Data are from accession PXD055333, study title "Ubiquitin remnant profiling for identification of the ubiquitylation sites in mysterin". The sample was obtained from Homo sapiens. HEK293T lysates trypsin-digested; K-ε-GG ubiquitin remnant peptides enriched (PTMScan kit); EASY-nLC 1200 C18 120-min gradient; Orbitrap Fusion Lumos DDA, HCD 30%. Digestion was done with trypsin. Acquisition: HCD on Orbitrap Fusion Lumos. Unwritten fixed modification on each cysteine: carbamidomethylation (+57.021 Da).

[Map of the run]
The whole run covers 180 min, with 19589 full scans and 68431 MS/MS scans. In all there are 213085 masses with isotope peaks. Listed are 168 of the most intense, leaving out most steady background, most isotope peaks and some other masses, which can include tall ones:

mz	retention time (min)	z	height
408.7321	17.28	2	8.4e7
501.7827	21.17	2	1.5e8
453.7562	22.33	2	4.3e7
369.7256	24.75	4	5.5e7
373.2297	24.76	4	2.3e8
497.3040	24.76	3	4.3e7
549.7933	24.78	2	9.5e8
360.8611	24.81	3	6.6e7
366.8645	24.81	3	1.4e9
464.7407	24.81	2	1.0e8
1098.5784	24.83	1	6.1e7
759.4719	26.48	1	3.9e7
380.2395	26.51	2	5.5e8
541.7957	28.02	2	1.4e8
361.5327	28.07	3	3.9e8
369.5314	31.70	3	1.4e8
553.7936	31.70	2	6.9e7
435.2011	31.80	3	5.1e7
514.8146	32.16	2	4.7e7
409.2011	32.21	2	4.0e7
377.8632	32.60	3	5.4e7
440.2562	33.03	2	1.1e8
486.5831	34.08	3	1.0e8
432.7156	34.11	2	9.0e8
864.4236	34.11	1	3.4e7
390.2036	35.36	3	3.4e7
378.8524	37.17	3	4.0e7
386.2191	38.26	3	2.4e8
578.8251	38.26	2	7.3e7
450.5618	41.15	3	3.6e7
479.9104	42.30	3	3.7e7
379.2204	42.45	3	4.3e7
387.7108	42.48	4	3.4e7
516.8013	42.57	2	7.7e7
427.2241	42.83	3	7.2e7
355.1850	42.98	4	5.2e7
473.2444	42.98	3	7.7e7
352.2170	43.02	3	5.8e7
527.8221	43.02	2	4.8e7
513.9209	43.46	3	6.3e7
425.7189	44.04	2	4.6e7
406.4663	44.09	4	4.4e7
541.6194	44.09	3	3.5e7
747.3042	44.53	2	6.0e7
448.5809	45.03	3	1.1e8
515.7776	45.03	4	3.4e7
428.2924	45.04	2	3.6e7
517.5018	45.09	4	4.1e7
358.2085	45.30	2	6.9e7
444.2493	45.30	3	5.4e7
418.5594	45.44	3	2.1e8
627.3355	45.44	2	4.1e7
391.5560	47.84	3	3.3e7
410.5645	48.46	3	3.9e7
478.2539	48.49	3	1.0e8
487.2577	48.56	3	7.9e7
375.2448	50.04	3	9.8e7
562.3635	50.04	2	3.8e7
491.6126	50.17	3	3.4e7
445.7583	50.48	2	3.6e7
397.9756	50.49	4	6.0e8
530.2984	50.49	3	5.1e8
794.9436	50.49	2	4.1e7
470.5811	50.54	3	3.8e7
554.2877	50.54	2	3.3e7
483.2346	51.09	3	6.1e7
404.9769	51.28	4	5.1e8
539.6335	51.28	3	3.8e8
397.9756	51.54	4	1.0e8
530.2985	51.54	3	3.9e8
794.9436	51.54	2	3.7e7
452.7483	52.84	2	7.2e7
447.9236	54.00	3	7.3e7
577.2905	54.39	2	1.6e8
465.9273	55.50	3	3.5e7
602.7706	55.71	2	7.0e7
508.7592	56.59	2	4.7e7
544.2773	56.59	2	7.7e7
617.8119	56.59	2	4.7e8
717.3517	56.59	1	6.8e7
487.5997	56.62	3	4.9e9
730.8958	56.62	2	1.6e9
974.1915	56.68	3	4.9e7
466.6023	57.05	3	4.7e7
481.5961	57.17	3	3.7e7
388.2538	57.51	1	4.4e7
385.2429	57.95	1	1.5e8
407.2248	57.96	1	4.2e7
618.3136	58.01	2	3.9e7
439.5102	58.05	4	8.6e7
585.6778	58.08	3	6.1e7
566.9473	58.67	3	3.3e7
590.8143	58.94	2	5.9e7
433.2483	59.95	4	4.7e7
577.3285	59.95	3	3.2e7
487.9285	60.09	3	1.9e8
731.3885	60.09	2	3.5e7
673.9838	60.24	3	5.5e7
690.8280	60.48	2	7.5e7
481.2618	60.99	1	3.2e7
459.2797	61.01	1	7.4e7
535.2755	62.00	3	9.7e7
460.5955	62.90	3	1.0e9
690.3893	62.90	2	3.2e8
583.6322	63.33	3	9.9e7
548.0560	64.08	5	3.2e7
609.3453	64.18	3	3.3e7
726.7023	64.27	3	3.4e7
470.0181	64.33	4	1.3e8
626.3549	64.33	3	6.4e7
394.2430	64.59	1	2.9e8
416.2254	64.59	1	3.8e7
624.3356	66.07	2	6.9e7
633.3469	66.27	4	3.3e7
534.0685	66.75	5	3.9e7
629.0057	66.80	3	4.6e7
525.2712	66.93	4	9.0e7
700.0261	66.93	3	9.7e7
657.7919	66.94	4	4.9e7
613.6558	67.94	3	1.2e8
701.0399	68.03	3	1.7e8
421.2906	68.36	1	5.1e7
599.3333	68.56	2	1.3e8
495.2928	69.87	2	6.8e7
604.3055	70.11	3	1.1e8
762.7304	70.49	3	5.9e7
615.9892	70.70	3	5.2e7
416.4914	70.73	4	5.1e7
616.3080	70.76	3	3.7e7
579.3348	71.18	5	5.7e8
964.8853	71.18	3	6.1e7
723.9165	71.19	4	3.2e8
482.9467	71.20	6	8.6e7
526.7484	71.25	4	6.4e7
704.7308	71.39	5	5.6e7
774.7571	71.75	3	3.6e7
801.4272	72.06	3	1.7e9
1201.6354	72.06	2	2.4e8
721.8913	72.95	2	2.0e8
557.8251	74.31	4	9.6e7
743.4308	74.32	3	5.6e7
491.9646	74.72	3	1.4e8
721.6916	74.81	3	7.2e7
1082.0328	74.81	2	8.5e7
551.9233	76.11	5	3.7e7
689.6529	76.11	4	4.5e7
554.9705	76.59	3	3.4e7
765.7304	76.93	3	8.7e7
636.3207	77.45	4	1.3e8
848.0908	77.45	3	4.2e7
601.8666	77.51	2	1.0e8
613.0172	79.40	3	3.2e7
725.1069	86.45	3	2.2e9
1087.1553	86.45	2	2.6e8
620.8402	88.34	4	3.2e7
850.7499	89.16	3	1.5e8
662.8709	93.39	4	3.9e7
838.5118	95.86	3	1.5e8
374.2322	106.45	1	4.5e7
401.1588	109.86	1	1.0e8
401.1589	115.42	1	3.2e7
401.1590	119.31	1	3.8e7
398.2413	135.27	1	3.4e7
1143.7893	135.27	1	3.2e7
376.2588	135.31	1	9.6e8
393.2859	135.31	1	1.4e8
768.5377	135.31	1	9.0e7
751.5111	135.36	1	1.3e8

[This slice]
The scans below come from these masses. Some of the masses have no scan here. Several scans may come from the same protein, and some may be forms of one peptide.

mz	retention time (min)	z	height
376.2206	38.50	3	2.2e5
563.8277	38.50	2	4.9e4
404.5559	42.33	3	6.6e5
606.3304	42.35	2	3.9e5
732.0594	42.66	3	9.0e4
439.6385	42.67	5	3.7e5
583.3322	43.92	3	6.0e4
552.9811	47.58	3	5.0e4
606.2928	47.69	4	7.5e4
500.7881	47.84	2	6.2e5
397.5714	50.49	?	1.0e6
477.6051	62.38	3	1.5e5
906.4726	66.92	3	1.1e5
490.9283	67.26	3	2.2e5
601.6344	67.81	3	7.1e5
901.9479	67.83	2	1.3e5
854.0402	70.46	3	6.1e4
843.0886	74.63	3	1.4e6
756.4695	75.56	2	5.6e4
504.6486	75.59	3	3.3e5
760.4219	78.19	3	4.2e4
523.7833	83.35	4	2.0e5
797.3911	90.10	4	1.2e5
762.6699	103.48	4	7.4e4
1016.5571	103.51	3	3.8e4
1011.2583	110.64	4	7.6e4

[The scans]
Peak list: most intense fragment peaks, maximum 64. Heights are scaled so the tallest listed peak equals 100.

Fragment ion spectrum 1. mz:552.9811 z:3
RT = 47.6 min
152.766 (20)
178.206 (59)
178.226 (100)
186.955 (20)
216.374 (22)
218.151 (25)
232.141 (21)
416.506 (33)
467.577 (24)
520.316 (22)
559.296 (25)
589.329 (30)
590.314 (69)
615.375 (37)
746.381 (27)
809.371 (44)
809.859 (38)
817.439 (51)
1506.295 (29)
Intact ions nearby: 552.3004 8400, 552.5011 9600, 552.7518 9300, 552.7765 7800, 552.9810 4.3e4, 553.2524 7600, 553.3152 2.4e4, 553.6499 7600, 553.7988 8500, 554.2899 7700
Assignments:
| m/z | ion |
|---|---|
| 218.15 | y2 +AK |
| 590.31 | y6 |
| 817.44 | y9 +GGI |
Best candidate: KLLEGGK(+114.04)GGIADSVAK (long shot, 35%) / K(+114.04)LLEGGKGGIADSVAK (long shot, 25%)
Localization is not certain.

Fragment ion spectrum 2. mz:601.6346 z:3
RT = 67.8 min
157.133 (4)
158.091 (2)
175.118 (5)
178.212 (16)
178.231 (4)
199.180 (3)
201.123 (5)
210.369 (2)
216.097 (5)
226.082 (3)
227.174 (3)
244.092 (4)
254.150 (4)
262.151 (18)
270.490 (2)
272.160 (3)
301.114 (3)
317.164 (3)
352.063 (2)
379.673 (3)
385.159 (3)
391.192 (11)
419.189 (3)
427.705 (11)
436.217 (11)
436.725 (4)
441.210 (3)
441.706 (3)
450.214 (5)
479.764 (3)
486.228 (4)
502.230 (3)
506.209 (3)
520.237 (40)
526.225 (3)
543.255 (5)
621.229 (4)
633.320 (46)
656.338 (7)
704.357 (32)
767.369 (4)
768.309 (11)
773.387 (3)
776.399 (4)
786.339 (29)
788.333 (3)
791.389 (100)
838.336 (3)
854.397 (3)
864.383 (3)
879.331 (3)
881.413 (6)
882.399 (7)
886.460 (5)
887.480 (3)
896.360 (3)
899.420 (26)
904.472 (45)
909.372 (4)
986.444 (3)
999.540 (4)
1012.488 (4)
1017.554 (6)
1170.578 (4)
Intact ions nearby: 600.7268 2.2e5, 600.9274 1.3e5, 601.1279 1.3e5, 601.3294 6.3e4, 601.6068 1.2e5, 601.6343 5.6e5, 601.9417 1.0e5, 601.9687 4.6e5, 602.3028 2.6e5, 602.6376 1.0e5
Assignments:
| m/z | ion |
|---|---|
| 175.12 | y1 +R |
| 262.15 | y2 +S |
| 391.19 | y3 +E |
| 520.24 | y4 +E |
| 633.32 | y5 +I |
| 317.16 | y5^2 |
| 704.36 | y6 +A |
| 791.39 | y7 +S |
| 904.47 | y8 +L |
| 1017.55 | y9 +L |
| 244.09 | b2 +NE |
| 486.23 | b3 +K(+114.04) |
| 786.34 | b6 +DNA |
| 899.42 | b7 +L |
| 450.21 | b7^2 |
| 1170.58 | b10 +LSA |
| 158.09 | y1-17 |
| 502.23 | y4-18 |
| 886.46 | y8-18 |
| 999.54 | y9-18 |
| 226.08 | b2-18 |
| 385.16 | b6-17^2 |
| 881.41 | b7-18 |
| 882.40 | b7-17 |
| 441.21 | b7-18^2 |
| 216.10 | a2 |
| 199.18 | LL-28 internal |
| 201.12 | LS internal |
| 227.17 | LL internal |
| 254.15 | LSA-18 internal |
| 272.16 | LSA internal |
| 301.11 | DNA internal |
| 543.26 | K(+114.04)DNA internal |
Best candidate: NEK(+114.04)DNALLSAIEESR (near certain, 99%)

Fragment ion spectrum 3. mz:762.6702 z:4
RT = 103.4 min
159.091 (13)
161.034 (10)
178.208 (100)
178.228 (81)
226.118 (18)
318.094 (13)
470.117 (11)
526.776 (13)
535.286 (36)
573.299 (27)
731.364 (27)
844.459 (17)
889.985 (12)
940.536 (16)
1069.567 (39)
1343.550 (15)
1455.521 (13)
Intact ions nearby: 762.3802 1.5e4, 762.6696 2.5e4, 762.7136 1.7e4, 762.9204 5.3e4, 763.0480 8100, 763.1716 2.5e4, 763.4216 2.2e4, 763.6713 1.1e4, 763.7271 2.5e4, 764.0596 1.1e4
Assignments:
| m/z | ion |
|---|---|
| 573.30 | y5 |
| 731.36 | y7 +SA |
| 844.46 | y8 +I |
| 1069.57 | y10 +PQ |
| 535.29 | y10^2 |
| 940.54 | b16^2 |
| 526.78 | y10-17^2 |
Best candidate: NADK(+114.04)VLELMNKLLSPVVPQISAPQSNK (toss-up, 45%) / NADKVLELMNK(+114.04)LLSPVVPQISAPQSNK (long shot, 15%)
Localization is not certain.

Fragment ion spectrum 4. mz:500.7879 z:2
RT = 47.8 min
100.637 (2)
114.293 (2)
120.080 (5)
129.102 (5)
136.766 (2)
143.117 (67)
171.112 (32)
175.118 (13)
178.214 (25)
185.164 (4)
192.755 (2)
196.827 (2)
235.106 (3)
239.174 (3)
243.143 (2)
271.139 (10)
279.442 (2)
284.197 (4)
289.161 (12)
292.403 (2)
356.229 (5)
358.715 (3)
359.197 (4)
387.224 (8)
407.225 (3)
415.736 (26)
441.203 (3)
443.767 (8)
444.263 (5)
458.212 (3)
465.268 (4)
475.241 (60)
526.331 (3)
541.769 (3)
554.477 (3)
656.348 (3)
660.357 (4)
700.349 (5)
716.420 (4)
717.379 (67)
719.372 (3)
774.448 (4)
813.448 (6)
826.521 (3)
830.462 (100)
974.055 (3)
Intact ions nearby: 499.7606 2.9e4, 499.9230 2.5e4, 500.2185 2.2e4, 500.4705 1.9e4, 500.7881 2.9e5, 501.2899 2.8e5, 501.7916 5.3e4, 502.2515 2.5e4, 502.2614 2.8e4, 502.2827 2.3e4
Assignments:
| m/z | ion |
|---|---|
| 175.12 | y1 +R |
| 475.24 | y3 +NW |
| 717.38 | y4 +K(+114.04) |
| 359.20 | y4^2 |
| 830.46 | y5 +L |
| 415.74 | y5^2 |
| 171.11 | b2 +LG |
| 284.20 | b3 +L |
| 526.33 | b4 +K(+114.04) |
| 458.21 | y3-17 |
| 700.35 | y4-17 |
| 407.23 | y5-17^2 |
| 143.12 | a2 |
| 356.23 | LK(+114.04) internal |
| 656.35 | LK(+114.04)NW internal |
Best candidate: LGLK(+114.04)NWR (very likely, 95%)

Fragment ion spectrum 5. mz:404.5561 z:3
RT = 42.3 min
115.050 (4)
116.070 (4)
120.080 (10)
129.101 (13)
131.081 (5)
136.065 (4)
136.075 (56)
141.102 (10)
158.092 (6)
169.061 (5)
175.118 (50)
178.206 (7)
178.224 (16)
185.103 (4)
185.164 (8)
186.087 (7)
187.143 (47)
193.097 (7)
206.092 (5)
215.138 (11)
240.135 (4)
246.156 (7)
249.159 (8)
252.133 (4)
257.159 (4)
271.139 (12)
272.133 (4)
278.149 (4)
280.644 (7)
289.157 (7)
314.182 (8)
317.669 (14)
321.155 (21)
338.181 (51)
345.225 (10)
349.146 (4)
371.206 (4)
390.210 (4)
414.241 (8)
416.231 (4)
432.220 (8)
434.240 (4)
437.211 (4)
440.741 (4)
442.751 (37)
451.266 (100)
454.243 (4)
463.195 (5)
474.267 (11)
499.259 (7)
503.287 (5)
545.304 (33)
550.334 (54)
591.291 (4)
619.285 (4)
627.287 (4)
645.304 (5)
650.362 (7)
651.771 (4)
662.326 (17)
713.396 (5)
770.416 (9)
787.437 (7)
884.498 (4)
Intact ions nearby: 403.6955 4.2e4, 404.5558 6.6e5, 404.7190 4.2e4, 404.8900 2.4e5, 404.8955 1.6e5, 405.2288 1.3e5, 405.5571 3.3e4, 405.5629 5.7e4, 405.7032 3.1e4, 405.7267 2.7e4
Assignments:
| m/z | ion |
|---|---|
| 175.12 | y1 +R |
| 338.18 | y2 +Y |
| 451.27 | y3 +I |
| 550.33 | y4 +V |
| 713.40 | y5 +Y |
| 770.42 | y6 +G |
| 314.18 | b2 +AK(+114.04) |
| 499.26 | b4 +QG |
| 662.33 | b5 +Y |
| 158.09 | y1-17 |
| 321.16 | y2-17 |
| 434.24 | y3-17 |
| 645.30 | b5-17 |
| 414.24 | a3 |
| 186.09 | QG internal |
| 591.29 | K(+114.04)QGY internal |
| 136.08 | imm. Y |
Best candidate: AK(+114.04)QGYVIYR (near certain, 99%)

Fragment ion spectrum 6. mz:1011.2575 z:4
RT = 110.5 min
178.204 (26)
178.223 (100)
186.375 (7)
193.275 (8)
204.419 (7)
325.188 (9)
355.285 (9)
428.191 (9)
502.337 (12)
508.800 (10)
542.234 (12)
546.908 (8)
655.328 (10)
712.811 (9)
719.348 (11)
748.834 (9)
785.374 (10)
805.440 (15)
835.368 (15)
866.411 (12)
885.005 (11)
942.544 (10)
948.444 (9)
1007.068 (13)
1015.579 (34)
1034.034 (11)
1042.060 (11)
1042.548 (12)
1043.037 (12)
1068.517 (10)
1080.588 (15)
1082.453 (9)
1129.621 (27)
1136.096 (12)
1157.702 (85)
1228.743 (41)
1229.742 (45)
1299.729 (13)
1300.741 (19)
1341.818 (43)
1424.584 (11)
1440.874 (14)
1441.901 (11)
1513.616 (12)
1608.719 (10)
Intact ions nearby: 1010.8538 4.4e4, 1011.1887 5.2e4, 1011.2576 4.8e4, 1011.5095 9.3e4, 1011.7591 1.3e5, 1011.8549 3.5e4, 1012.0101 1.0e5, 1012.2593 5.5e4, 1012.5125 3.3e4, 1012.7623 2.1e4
Assignments:
| m/z | ion |
|---|---|
| 502.34 | y3 +LK(+114.04)K |
| 1157.70 | y9 |
| 1228.74 | y10 +A |
| 1341.82 | y11 +I |
| 1440.87 | y12 +V |
| 885.01 | y15^2 +PCA |
| 719.35 | b6 |
| 866.41 | b7 +F |
| 1424.58 | b13-18 |
| 1608.72 | b15-18 |
| 325.19 | PVQ internal |
| 428.19 | PCAV internal |
| 1229.74 | y10 M+1 |
Best candidate: WTQGFVFSESEGSALEQFEGGPCAVIAPVQAFLLK(+114.04)K (toss-up, 55%) / WTQGFVFSESEGSALEQFEGGPCAVIAPVQAFLLKK(+114.04) (long shot, 5%)
Localization is not certain.
Another precursor seems to contribute: AFADAMEVIPSTLAENAGLNPISTVTELR [z=3] - y7 805.44, b9 948.44, y9 1015.58, y10 1129.62

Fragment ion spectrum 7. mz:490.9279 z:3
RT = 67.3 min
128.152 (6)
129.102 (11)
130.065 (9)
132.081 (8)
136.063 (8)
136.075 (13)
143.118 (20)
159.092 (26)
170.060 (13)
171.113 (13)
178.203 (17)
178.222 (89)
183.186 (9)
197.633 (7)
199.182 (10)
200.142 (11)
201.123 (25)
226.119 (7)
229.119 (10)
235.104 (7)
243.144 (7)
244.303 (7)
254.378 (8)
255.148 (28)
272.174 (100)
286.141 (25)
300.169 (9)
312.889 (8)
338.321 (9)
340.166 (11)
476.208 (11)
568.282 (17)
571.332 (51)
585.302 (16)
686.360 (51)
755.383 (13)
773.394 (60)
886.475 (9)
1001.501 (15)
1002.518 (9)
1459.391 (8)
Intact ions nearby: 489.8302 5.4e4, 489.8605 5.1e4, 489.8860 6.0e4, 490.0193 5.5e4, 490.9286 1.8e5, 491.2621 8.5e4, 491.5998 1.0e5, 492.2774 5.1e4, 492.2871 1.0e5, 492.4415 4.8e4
Assignments:
| m/z | ion |
|---|---|
| 272.17 | y2 +PR |
| 585.30 | y5 +QQG |
| 686.36 | y6 +T |
| 773.39 | y7 +S |
| 171.11 | b2 +GI |
| 886.48 | b8 |
| 255.15 | y2-17 |
| 568.28 | y5-17 |
| 755.38 | y7-18 |
| 143.12 | a2 |
| 201.12 | EV-28 internal |
| 229.12 | EV internal |
| 159.09 | imm. W |
Best candidate: GILEVWSTQQGPR (very likely, 90%)

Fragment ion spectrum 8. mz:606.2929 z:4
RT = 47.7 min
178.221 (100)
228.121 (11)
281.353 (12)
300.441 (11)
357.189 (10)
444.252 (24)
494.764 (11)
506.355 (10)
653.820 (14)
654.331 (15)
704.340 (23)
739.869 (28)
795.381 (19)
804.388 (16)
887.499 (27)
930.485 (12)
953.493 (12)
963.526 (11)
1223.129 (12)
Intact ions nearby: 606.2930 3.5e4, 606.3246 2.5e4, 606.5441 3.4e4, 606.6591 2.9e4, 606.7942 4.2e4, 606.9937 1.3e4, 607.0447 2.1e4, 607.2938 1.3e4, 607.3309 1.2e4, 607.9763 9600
Assignments:
| m/z | ion |
|---|---|
| 953.49 | y7 |
| 653.82 | y10^2 +SEH |
| 704.34 | y11^2 +T |
| 739.87 | y12^2 +A |
| 804.39 | y13^2 +E |
| 357.19 | b2 +NK(+114.04) |
| 795.38 | y13-18^2 |
Best candidate: NK(+114.04)TEDLEATSEHFK(+114.04)TTSQK (toss-up, 40%)

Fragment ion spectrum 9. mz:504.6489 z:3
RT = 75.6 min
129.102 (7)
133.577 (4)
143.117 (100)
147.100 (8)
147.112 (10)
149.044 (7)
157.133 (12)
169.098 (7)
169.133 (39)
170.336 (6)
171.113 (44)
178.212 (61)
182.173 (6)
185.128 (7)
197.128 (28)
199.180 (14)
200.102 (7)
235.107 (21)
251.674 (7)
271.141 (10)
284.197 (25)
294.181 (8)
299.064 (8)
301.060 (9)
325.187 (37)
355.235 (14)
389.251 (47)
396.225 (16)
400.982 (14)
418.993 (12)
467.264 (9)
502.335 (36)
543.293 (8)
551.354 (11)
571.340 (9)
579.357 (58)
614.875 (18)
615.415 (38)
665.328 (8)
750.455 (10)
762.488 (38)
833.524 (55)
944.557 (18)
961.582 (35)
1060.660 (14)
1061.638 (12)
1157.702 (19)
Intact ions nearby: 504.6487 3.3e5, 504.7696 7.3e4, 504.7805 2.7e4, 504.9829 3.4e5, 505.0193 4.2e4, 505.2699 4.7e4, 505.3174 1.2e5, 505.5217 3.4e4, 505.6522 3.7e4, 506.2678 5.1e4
Assignments:
| m/z | ion |
|---|---|
| 147.11 | y1 +K |
| 389.25 | y2 +K(+114.04) |
| 502.34 | y3 +L |
| 251.67 | y3^2 |
| 615.42 | y4 +L |
| 762.49 | y5 +F |
| 833.52 | y6 +A |
| 961.58 | y7 +Q |
| 1060.66 | y8 +V |
| 1157.70 | y9 +P |
| 579.36 | y9^2 |
| 614.88 | y10^2 +A |
| 171.11 | b2 +AV |
| 284.20 | b3 +I |
| 355.24 | b4 +A |
| 551.35 | b6 +PV |
| 750.46 | b8 +QA |
| 129.10 | y1-18 |
| 944.56 | y7-17 |
| 143.12 | a2 |
| 157.13 | IA-28 internal |
| 169.10 | AP internal |
| 169.13 | PV-28 internal |
| 185.13 | IA internal |
| 197.13 | PV internal |
| 200.10 | QA internal |
| 325.19 | PVQ internal |
| 396.23 | APVQ internal |
| 543.29 | PVQAF internal |
Best candidate: AVIAPVQAFLLK(+114.04)K (near certain, 99%)

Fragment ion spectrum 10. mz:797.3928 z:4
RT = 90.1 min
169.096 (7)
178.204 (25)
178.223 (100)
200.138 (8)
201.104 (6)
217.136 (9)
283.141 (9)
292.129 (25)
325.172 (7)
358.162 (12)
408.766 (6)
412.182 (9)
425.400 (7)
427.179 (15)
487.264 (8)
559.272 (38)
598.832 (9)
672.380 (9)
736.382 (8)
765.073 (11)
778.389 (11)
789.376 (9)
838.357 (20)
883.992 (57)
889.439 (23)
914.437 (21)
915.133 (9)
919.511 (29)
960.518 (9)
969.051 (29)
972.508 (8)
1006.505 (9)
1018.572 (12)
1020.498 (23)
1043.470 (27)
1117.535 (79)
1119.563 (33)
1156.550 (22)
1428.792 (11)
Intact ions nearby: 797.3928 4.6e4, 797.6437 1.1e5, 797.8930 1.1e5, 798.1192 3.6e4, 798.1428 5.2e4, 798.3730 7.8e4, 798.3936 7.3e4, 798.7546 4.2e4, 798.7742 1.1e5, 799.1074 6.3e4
Assignments:
| m/z | ion |
|---|---|
| 889.44 | y7 |
| 1117.54 | y9 +PM |
| 559.27 | y9^2 |
| 778.39 | b6 |
| 1020.50 | b7 +K(+114.04) |
| 914.44 | b15^2 |
| 217.14 | a2 |
| 283.14 | PAN internal |
| 412.18 | EPAN internal |
| 427.18 | PAEE internal |
Best candidate: LMYQELK(+114.04)VPAEEPANELPMNEIEAWK (toss-up, 60%)

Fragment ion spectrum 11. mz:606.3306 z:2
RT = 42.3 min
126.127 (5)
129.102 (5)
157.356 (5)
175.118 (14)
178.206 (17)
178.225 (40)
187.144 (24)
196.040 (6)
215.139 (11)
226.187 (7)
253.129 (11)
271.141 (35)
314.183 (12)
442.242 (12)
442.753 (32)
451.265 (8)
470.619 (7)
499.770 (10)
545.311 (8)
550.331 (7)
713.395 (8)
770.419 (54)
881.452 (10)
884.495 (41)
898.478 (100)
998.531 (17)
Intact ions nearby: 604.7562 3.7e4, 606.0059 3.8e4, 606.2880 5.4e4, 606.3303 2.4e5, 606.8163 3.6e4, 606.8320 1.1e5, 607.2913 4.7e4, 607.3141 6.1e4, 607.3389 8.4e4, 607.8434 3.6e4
The same neutral mass as scan 5, at another charge and at about the same time. The peaks in common include that scan's b2, y1, y3, y4, y5 and y6.
Assignments:
| m/z | ion |
|---|---|
| 175.12 | y1 +R |
| 451.27 | y3 +IY |
| 550.33 | y4 +V |
| 713.40 | y5 +Y |
| 770.42 | y6 +G |
| 898.48 | y7 +Q |
| 314.18 | b2 +AK(+114.04) |
| 442.24 | b3 +Q |
| 881.45 | y7-17 |
Best candidate: AK(+114.04)QGYVIYR (near certain, 99%)

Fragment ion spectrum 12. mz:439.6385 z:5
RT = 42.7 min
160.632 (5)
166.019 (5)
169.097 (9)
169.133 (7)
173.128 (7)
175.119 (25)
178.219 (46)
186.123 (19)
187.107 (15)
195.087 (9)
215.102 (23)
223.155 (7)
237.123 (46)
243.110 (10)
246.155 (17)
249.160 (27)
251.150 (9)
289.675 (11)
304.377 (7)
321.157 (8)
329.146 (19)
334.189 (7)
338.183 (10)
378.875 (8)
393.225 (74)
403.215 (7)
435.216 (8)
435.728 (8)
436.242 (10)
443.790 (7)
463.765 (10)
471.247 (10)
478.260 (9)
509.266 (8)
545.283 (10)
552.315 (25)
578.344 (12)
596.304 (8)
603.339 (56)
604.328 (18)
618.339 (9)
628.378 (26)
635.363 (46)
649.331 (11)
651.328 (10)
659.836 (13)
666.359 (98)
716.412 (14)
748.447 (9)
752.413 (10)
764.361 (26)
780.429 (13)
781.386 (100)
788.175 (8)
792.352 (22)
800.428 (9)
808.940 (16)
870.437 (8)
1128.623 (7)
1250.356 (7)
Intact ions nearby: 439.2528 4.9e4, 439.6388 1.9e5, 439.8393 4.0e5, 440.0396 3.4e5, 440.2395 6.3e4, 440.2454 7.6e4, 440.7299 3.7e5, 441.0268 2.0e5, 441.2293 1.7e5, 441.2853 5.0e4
Assignments:
| m/z | ion |
|---|---|
| 175.12 | y1 +R |
| 246.16 | y2 +A |
| 393.23 | y3 +F |
| 635.36 | y4 +K(+114.04) |
| 748.45 | y5 +L |
| 808.94 | y13^2 |
| 659.84 | b13^2 |
| 618.34 | y4-17 |
| 800.43 | y13-17^2 |
| 651.33 | b13-17^2 |
| 334.19 | PVH internal |
| 471.25 | PVHH internal |
Best candidate: GATYGKPVHHGVNQLK(+114.04)FAR (very likely, 90%)

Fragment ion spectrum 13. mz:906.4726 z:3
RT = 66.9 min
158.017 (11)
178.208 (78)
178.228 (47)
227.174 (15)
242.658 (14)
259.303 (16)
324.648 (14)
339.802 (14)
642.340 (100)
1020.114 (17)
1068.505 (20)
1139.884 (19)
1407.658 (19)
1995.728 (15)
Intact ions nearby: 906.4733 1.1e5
Assignments:
| m/z | ion |
|---|---|
| 642.34 | y5 |
| 1068.51 | y20^2 |
| 227.17 | b2 +LL |
Best candidate: LLLK(+114.04)SSGQSAQLLSHEPGDPPCLR (toss-up, 60%)

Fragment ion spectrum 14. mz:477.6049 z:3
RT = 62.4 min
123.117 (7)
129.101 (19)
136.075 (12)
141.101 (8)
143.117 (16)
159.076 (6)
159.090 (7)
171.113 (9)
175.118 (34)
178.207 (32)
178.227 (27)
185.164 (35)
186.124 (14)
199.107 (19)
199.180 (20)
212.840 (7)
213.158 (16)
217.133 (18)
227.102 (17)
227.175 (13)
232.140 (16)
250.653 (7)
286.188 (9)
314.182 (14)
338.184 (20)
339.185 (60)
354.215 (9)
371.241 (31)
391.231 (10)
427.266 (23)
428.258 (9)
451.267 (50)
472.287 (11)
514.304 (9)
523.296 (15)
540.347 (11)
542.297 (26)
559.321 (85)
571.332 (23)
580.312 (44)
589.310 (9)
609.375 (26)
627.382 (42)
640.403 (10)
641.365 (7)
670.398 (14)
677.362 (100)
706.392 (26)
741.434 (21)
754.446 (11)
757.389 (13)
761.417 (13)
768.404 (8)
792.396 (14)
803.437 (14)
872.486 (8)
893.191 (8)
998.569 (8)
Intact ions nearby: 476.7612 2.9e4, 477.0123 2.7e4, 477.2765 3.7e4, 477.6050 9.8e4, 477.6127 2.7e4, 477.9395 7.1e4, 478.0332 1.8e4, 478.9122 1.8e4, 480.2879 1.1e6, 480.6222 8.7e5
Assignments:
| m/z | ion |
|---|---|
| 175.12 | y1 +R |
| 338.18 | y2 +Y |
| 451.27 | y3 +I |
| 580.31 | y4 +E |
| 677.36 | y5 +P |
| 339.19 | y5^2 |
| 792.40 | y6 +D |
| 213.16 | b2 +VL |
| 754.45 | b6 |
| 185.16 | a2 |
| 427.27 | LK(+114.04)A internal |
| 540.35 | LK(+114.04)AL internal |
| 542.30 | K(+114.04)ALD internal |
| 136.08 | imm. Y |
Best candidate: VLK(+114.04)ALDPEIYR (near certain, 99%)

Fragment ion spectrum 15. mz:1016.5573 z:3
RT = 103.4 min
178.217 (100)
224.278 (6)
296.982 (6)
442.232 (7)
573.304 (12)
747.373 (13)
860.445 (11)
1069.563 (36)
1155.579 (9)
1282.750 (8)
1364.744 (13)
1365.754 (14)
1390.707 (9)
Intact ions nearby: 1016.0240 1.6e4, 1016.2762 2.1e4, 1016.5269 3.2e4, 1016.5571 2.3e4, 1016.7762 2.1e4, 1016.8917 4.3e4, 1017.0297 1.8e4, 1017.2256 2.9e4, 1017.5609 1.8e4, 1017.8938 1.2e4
Assignments:
| m/z | ion |
|---|---|
| 573.30 | y5 |
| 1069.56 | y10 |
| 1364.74 | y13 +PVV |
| 1365.75 | y24-17^2 |
Best candidate: NADK(+114.04)VLELMNKLLSPVVPQISAPQSNK (toss-up, 40%) / NADKVLELMNK(+114.04)LLSPVVPQISAPQSNK (long shot, 20%)
Localization is not certain.

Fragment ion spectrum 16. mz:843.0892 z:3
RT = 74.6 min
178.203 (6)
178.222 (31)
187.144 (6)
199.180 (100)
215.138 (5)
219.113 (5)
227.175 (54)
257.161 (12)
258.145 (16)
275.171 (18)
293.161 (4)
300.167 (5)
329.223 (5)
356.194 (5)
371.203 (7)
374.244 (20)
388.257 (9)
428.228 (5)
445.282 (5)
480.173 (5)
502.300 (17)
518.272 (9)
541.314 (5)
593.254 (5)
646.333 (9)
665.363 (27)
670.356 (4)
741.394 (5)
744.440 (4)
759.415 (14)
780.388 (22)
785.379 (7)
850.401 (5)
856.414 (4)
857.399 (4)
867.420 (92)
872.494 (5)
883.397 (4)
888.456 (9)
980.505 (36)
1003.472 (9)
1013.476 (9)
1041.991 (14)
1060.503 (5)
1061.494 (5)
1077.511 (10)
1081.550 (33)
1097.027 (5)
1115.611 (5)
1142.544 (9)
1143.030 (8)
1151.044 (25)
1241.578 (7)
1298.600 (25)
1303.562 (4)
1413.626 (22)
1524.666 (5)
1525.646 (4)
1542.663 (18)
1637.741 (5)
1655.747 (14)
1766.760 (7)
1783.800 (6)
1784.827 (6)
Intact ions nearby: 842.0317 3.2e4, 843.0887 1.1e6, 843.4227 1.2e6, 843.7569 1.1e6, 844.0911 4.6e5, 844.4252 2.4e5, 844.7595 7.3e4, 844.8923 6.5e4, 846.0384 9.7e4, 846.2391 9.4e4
Assignments: no ion series assigned
Best candidate: no confident match

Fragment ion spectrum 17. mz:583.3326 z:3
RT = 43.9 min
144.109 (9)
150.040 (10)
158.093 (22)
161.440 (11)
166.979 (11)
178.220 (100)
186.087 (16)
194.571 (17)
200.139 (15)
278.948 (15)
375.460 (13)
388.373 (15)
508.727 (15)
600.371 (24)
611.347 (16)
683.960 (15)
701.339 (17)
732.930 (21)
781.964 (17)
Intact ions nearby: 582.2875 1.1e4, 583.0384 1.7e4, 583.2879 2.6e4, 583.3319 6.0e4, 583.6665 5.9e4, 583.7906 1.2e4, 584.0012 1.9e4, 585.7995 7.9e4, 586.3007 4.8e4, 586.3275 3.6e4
Assignments:
| m/z | ion |
|---|---|
| 600.37 | y5 |
| 611.35 | y11^2 |
| 781.96 | y13^2 +VK(+114.04) |
| 186.09 | b2 +NA |
| 158.09 | a2 |
Best candidate: NAVK(+114.04)ANISVHPDKLK (toss-up, 60%)

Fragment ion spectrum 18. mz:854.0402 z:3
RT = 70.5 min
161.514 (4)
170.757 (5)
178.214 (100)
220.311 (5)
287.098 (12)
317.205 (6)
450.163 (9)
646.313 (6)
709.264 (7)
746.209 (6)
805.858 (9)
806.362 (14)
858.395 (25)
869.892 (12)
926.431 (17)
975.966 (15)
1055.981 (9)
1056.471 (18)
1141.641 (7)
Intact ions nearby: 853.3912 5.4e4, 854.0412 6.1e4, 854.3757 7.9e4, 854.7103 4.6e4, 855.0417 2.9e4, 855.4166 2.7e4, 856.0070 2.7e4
Assignments: no ion series assigned
Best candidate: no peptide assigned

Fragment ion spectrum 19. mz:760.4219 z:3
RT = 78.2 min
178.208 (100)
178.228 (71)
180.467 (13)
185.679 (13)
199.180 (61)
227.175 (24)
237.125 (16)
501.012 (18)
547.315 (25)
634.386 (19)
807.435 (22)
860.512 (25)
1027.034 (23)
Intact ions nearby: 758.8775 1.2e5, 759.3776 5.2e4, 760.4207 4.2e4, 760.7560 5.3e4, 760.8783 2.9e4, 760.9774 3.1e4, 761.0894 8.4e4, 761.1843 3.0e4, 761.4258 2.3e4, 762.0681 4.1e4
Assignments:
| m/z | ion |
|---|---|
| 547.32 | y5 |
| 860.51 | y8 +SLI |
| 1027.03 | y17^2 |
| 227.18 | b2 +LI |
| 199.18 | a2 |
Best candidate: LITYLDQTTQK(+114.04)SLIATVEK (toss-up, 60%)

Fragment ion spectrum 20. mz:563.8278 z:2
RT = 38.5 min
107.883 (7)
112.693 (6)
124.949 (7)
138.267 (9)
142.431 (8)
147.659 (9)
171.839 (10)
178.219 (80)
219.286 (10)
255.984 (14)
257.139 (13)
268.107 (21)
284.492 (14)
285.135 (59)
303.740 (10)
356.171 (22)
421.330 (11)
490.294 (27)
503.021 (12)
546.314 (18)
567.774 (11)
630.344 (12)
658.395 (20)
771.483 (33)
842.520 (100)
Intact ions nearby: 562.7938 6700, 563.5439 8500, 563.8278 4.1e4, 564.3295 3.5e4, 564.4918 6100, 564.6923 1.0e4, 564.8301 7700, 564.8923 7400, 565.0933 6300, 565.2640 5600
Assignments:
| m/z | ion |
|---|---|
| 658.40 | y4 |
| 771.48 | y5 +L |
| 842.52 | y6 +A |
| 490.29 | y7^2 +H |
| 285.14 | b2 +FH |
| 356.17 | b3 +A |
| 257.14 | a2 |
Best candidate: FHALIQK(+114.04)R (near certain, 99%)

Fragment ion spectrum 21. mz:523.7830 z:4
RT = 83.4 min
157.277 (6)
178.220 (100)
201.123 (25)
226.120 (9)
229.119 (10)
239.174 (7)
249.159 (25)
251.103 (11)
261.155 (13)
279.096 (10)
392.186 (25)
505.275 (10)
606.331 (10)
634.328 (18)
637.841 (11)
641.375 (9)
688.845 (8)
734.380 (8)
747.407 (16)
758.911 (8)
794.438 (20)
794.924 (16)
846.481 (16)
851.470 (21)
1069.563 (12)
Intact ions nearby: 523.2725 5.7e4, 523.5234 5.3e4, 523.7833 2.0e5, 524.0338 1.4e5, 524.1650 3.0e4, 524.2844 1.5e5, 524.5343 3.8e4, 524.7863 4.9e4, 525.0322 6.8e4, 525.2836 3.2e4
Assignments:
| m/z | ion |
|---|---|
| 261.16 | y2 +NK |
| 634.33 | y5 +ELM |
| 747.41 | y6 +L |
| 846.48 | y7 +V |
| 637.84 | y11^2 |
| 758.91 | y12^2 +K(+114.04) |
| 392.19 | b3 +LYD |
| 505.28 | b4 +L |
| 794.44 | b13^2 |
| 249.16 | a2 |
Best candidate: LYDLAK(+114.04)NADKVLELMNK (likely, 80%) / LYDLAKNADK(+114.04)VLELMNK (long shot, 20%)
Localization is not certain.

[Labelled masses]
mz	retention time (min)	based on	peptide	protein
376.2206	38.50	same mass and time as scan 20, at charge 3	FHALIQK(+114.04)R	MINDY3
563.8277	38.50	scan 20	FHALIQK(+114.04)R	MINDY3
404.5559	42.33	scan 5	AK(+114.04)QGYVIYR	RPL15
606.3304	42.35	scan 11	AK(+114.04)QGYVIYR	RPL15
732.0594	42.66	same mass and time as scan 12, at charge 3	GATYGKPVHHGVNQLK(+114.04)FAR	RPL15
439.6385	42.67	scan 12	GATYGKPVHHGVNQLK(+114.04)FAR	RPL15
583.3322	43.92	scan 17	NAVK(+114.04)ANISVHPDKLK (uncertain)	GTF3C5, if the peptide is right
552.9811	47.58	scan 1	KLLEGGK(+114.04)GGIADSVAK (only a guess)	RAB3GAP2, if the peptide is right
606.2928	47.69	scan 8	NK(+114.04)TEDLEATSEHFK(+114.04)TTSQK (only a guess)	VAMP8, if the peptide is right
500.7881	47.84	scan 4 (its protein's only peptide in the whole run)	LGLK(+114.04)NWR	NLRC4 (rests on one peptide)
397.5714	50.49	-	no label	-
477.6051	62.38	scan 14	VLK(+114.04)ALDPEIYR	ALG13
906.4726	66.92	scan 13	LLLK(+114.04)SSGQSAQLLSHEPGDPPCLR (uncertain)	NUP93, if the peptide is right
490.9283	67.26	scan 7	GILEVWSTQQGPR	RAB3GAP2
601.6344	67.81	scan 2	NEK(+114.04)DNALLSAIEESR	NUP93
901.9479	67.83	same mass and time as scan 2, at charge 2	NEK(+114.04)DNALLSAIEESR	NUP93
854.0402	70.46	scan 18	no label	-
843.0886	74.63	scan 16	no label	-
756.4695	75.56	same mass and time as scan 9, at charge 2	AVIAPVQAFLLK(+114.04)K	MINDY3
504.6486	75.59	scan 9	AVIAPVQAFLLK(+114.04)K	MINDY3
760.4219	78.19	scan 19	LITYLDQTTQK(+114.04)SLIATVEK (uncertain)	CUL4B, if the peptide is right
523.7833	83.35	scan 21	LYDLAK(+114.04)NADKVLELMNK (site uncertain)	NUP93
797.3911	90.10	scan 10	LMYQELK(+114.04)VPAEEPANELPMNEIEAWK (uncertain)	PLD3, if the peptide is right
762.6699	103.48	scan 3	NADK(+114.04)VLELMNKLLSPVVPQISAPQSNK (only a guess)	NUP93, if the peptide is right
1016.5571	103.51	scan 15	NADK(+114.04)VLELMNKLLSPVVPQISAPQSNK (only a guess)	NUP93, if the peptide is right
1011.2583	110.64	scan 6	WTQGFVFSESEGSALEQFEGGPCAVIAPVQAFLLK(+114.04)K (uncertain)	MINDY3, if the peptide is right

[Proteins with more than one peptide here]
- Scans 2 and 21: 2 peptides of Nuclear pore complex protein Nup93 (NUP93, Q8N1F7). These scans cover residues 104-118 and 628-644 of its 819 residues. Scans 3, 13 and 15 may belong here too.
- Scans 5, 11 and 12: 2 peptides of Large ribosomal subunit protein eL15 (RPL15, P61313). These scans cover residues 55-63 and 78-96 of its 204 residues.
- Scans 9 and 20: 2 peptides of Ubiquitin carboxyl-terminal hydrolase MINDY-3 (MINDY3, Q9H8M7). These scans cover residues 52-64 and 149-156 of its 445 residues. Scan 6 may belong here too.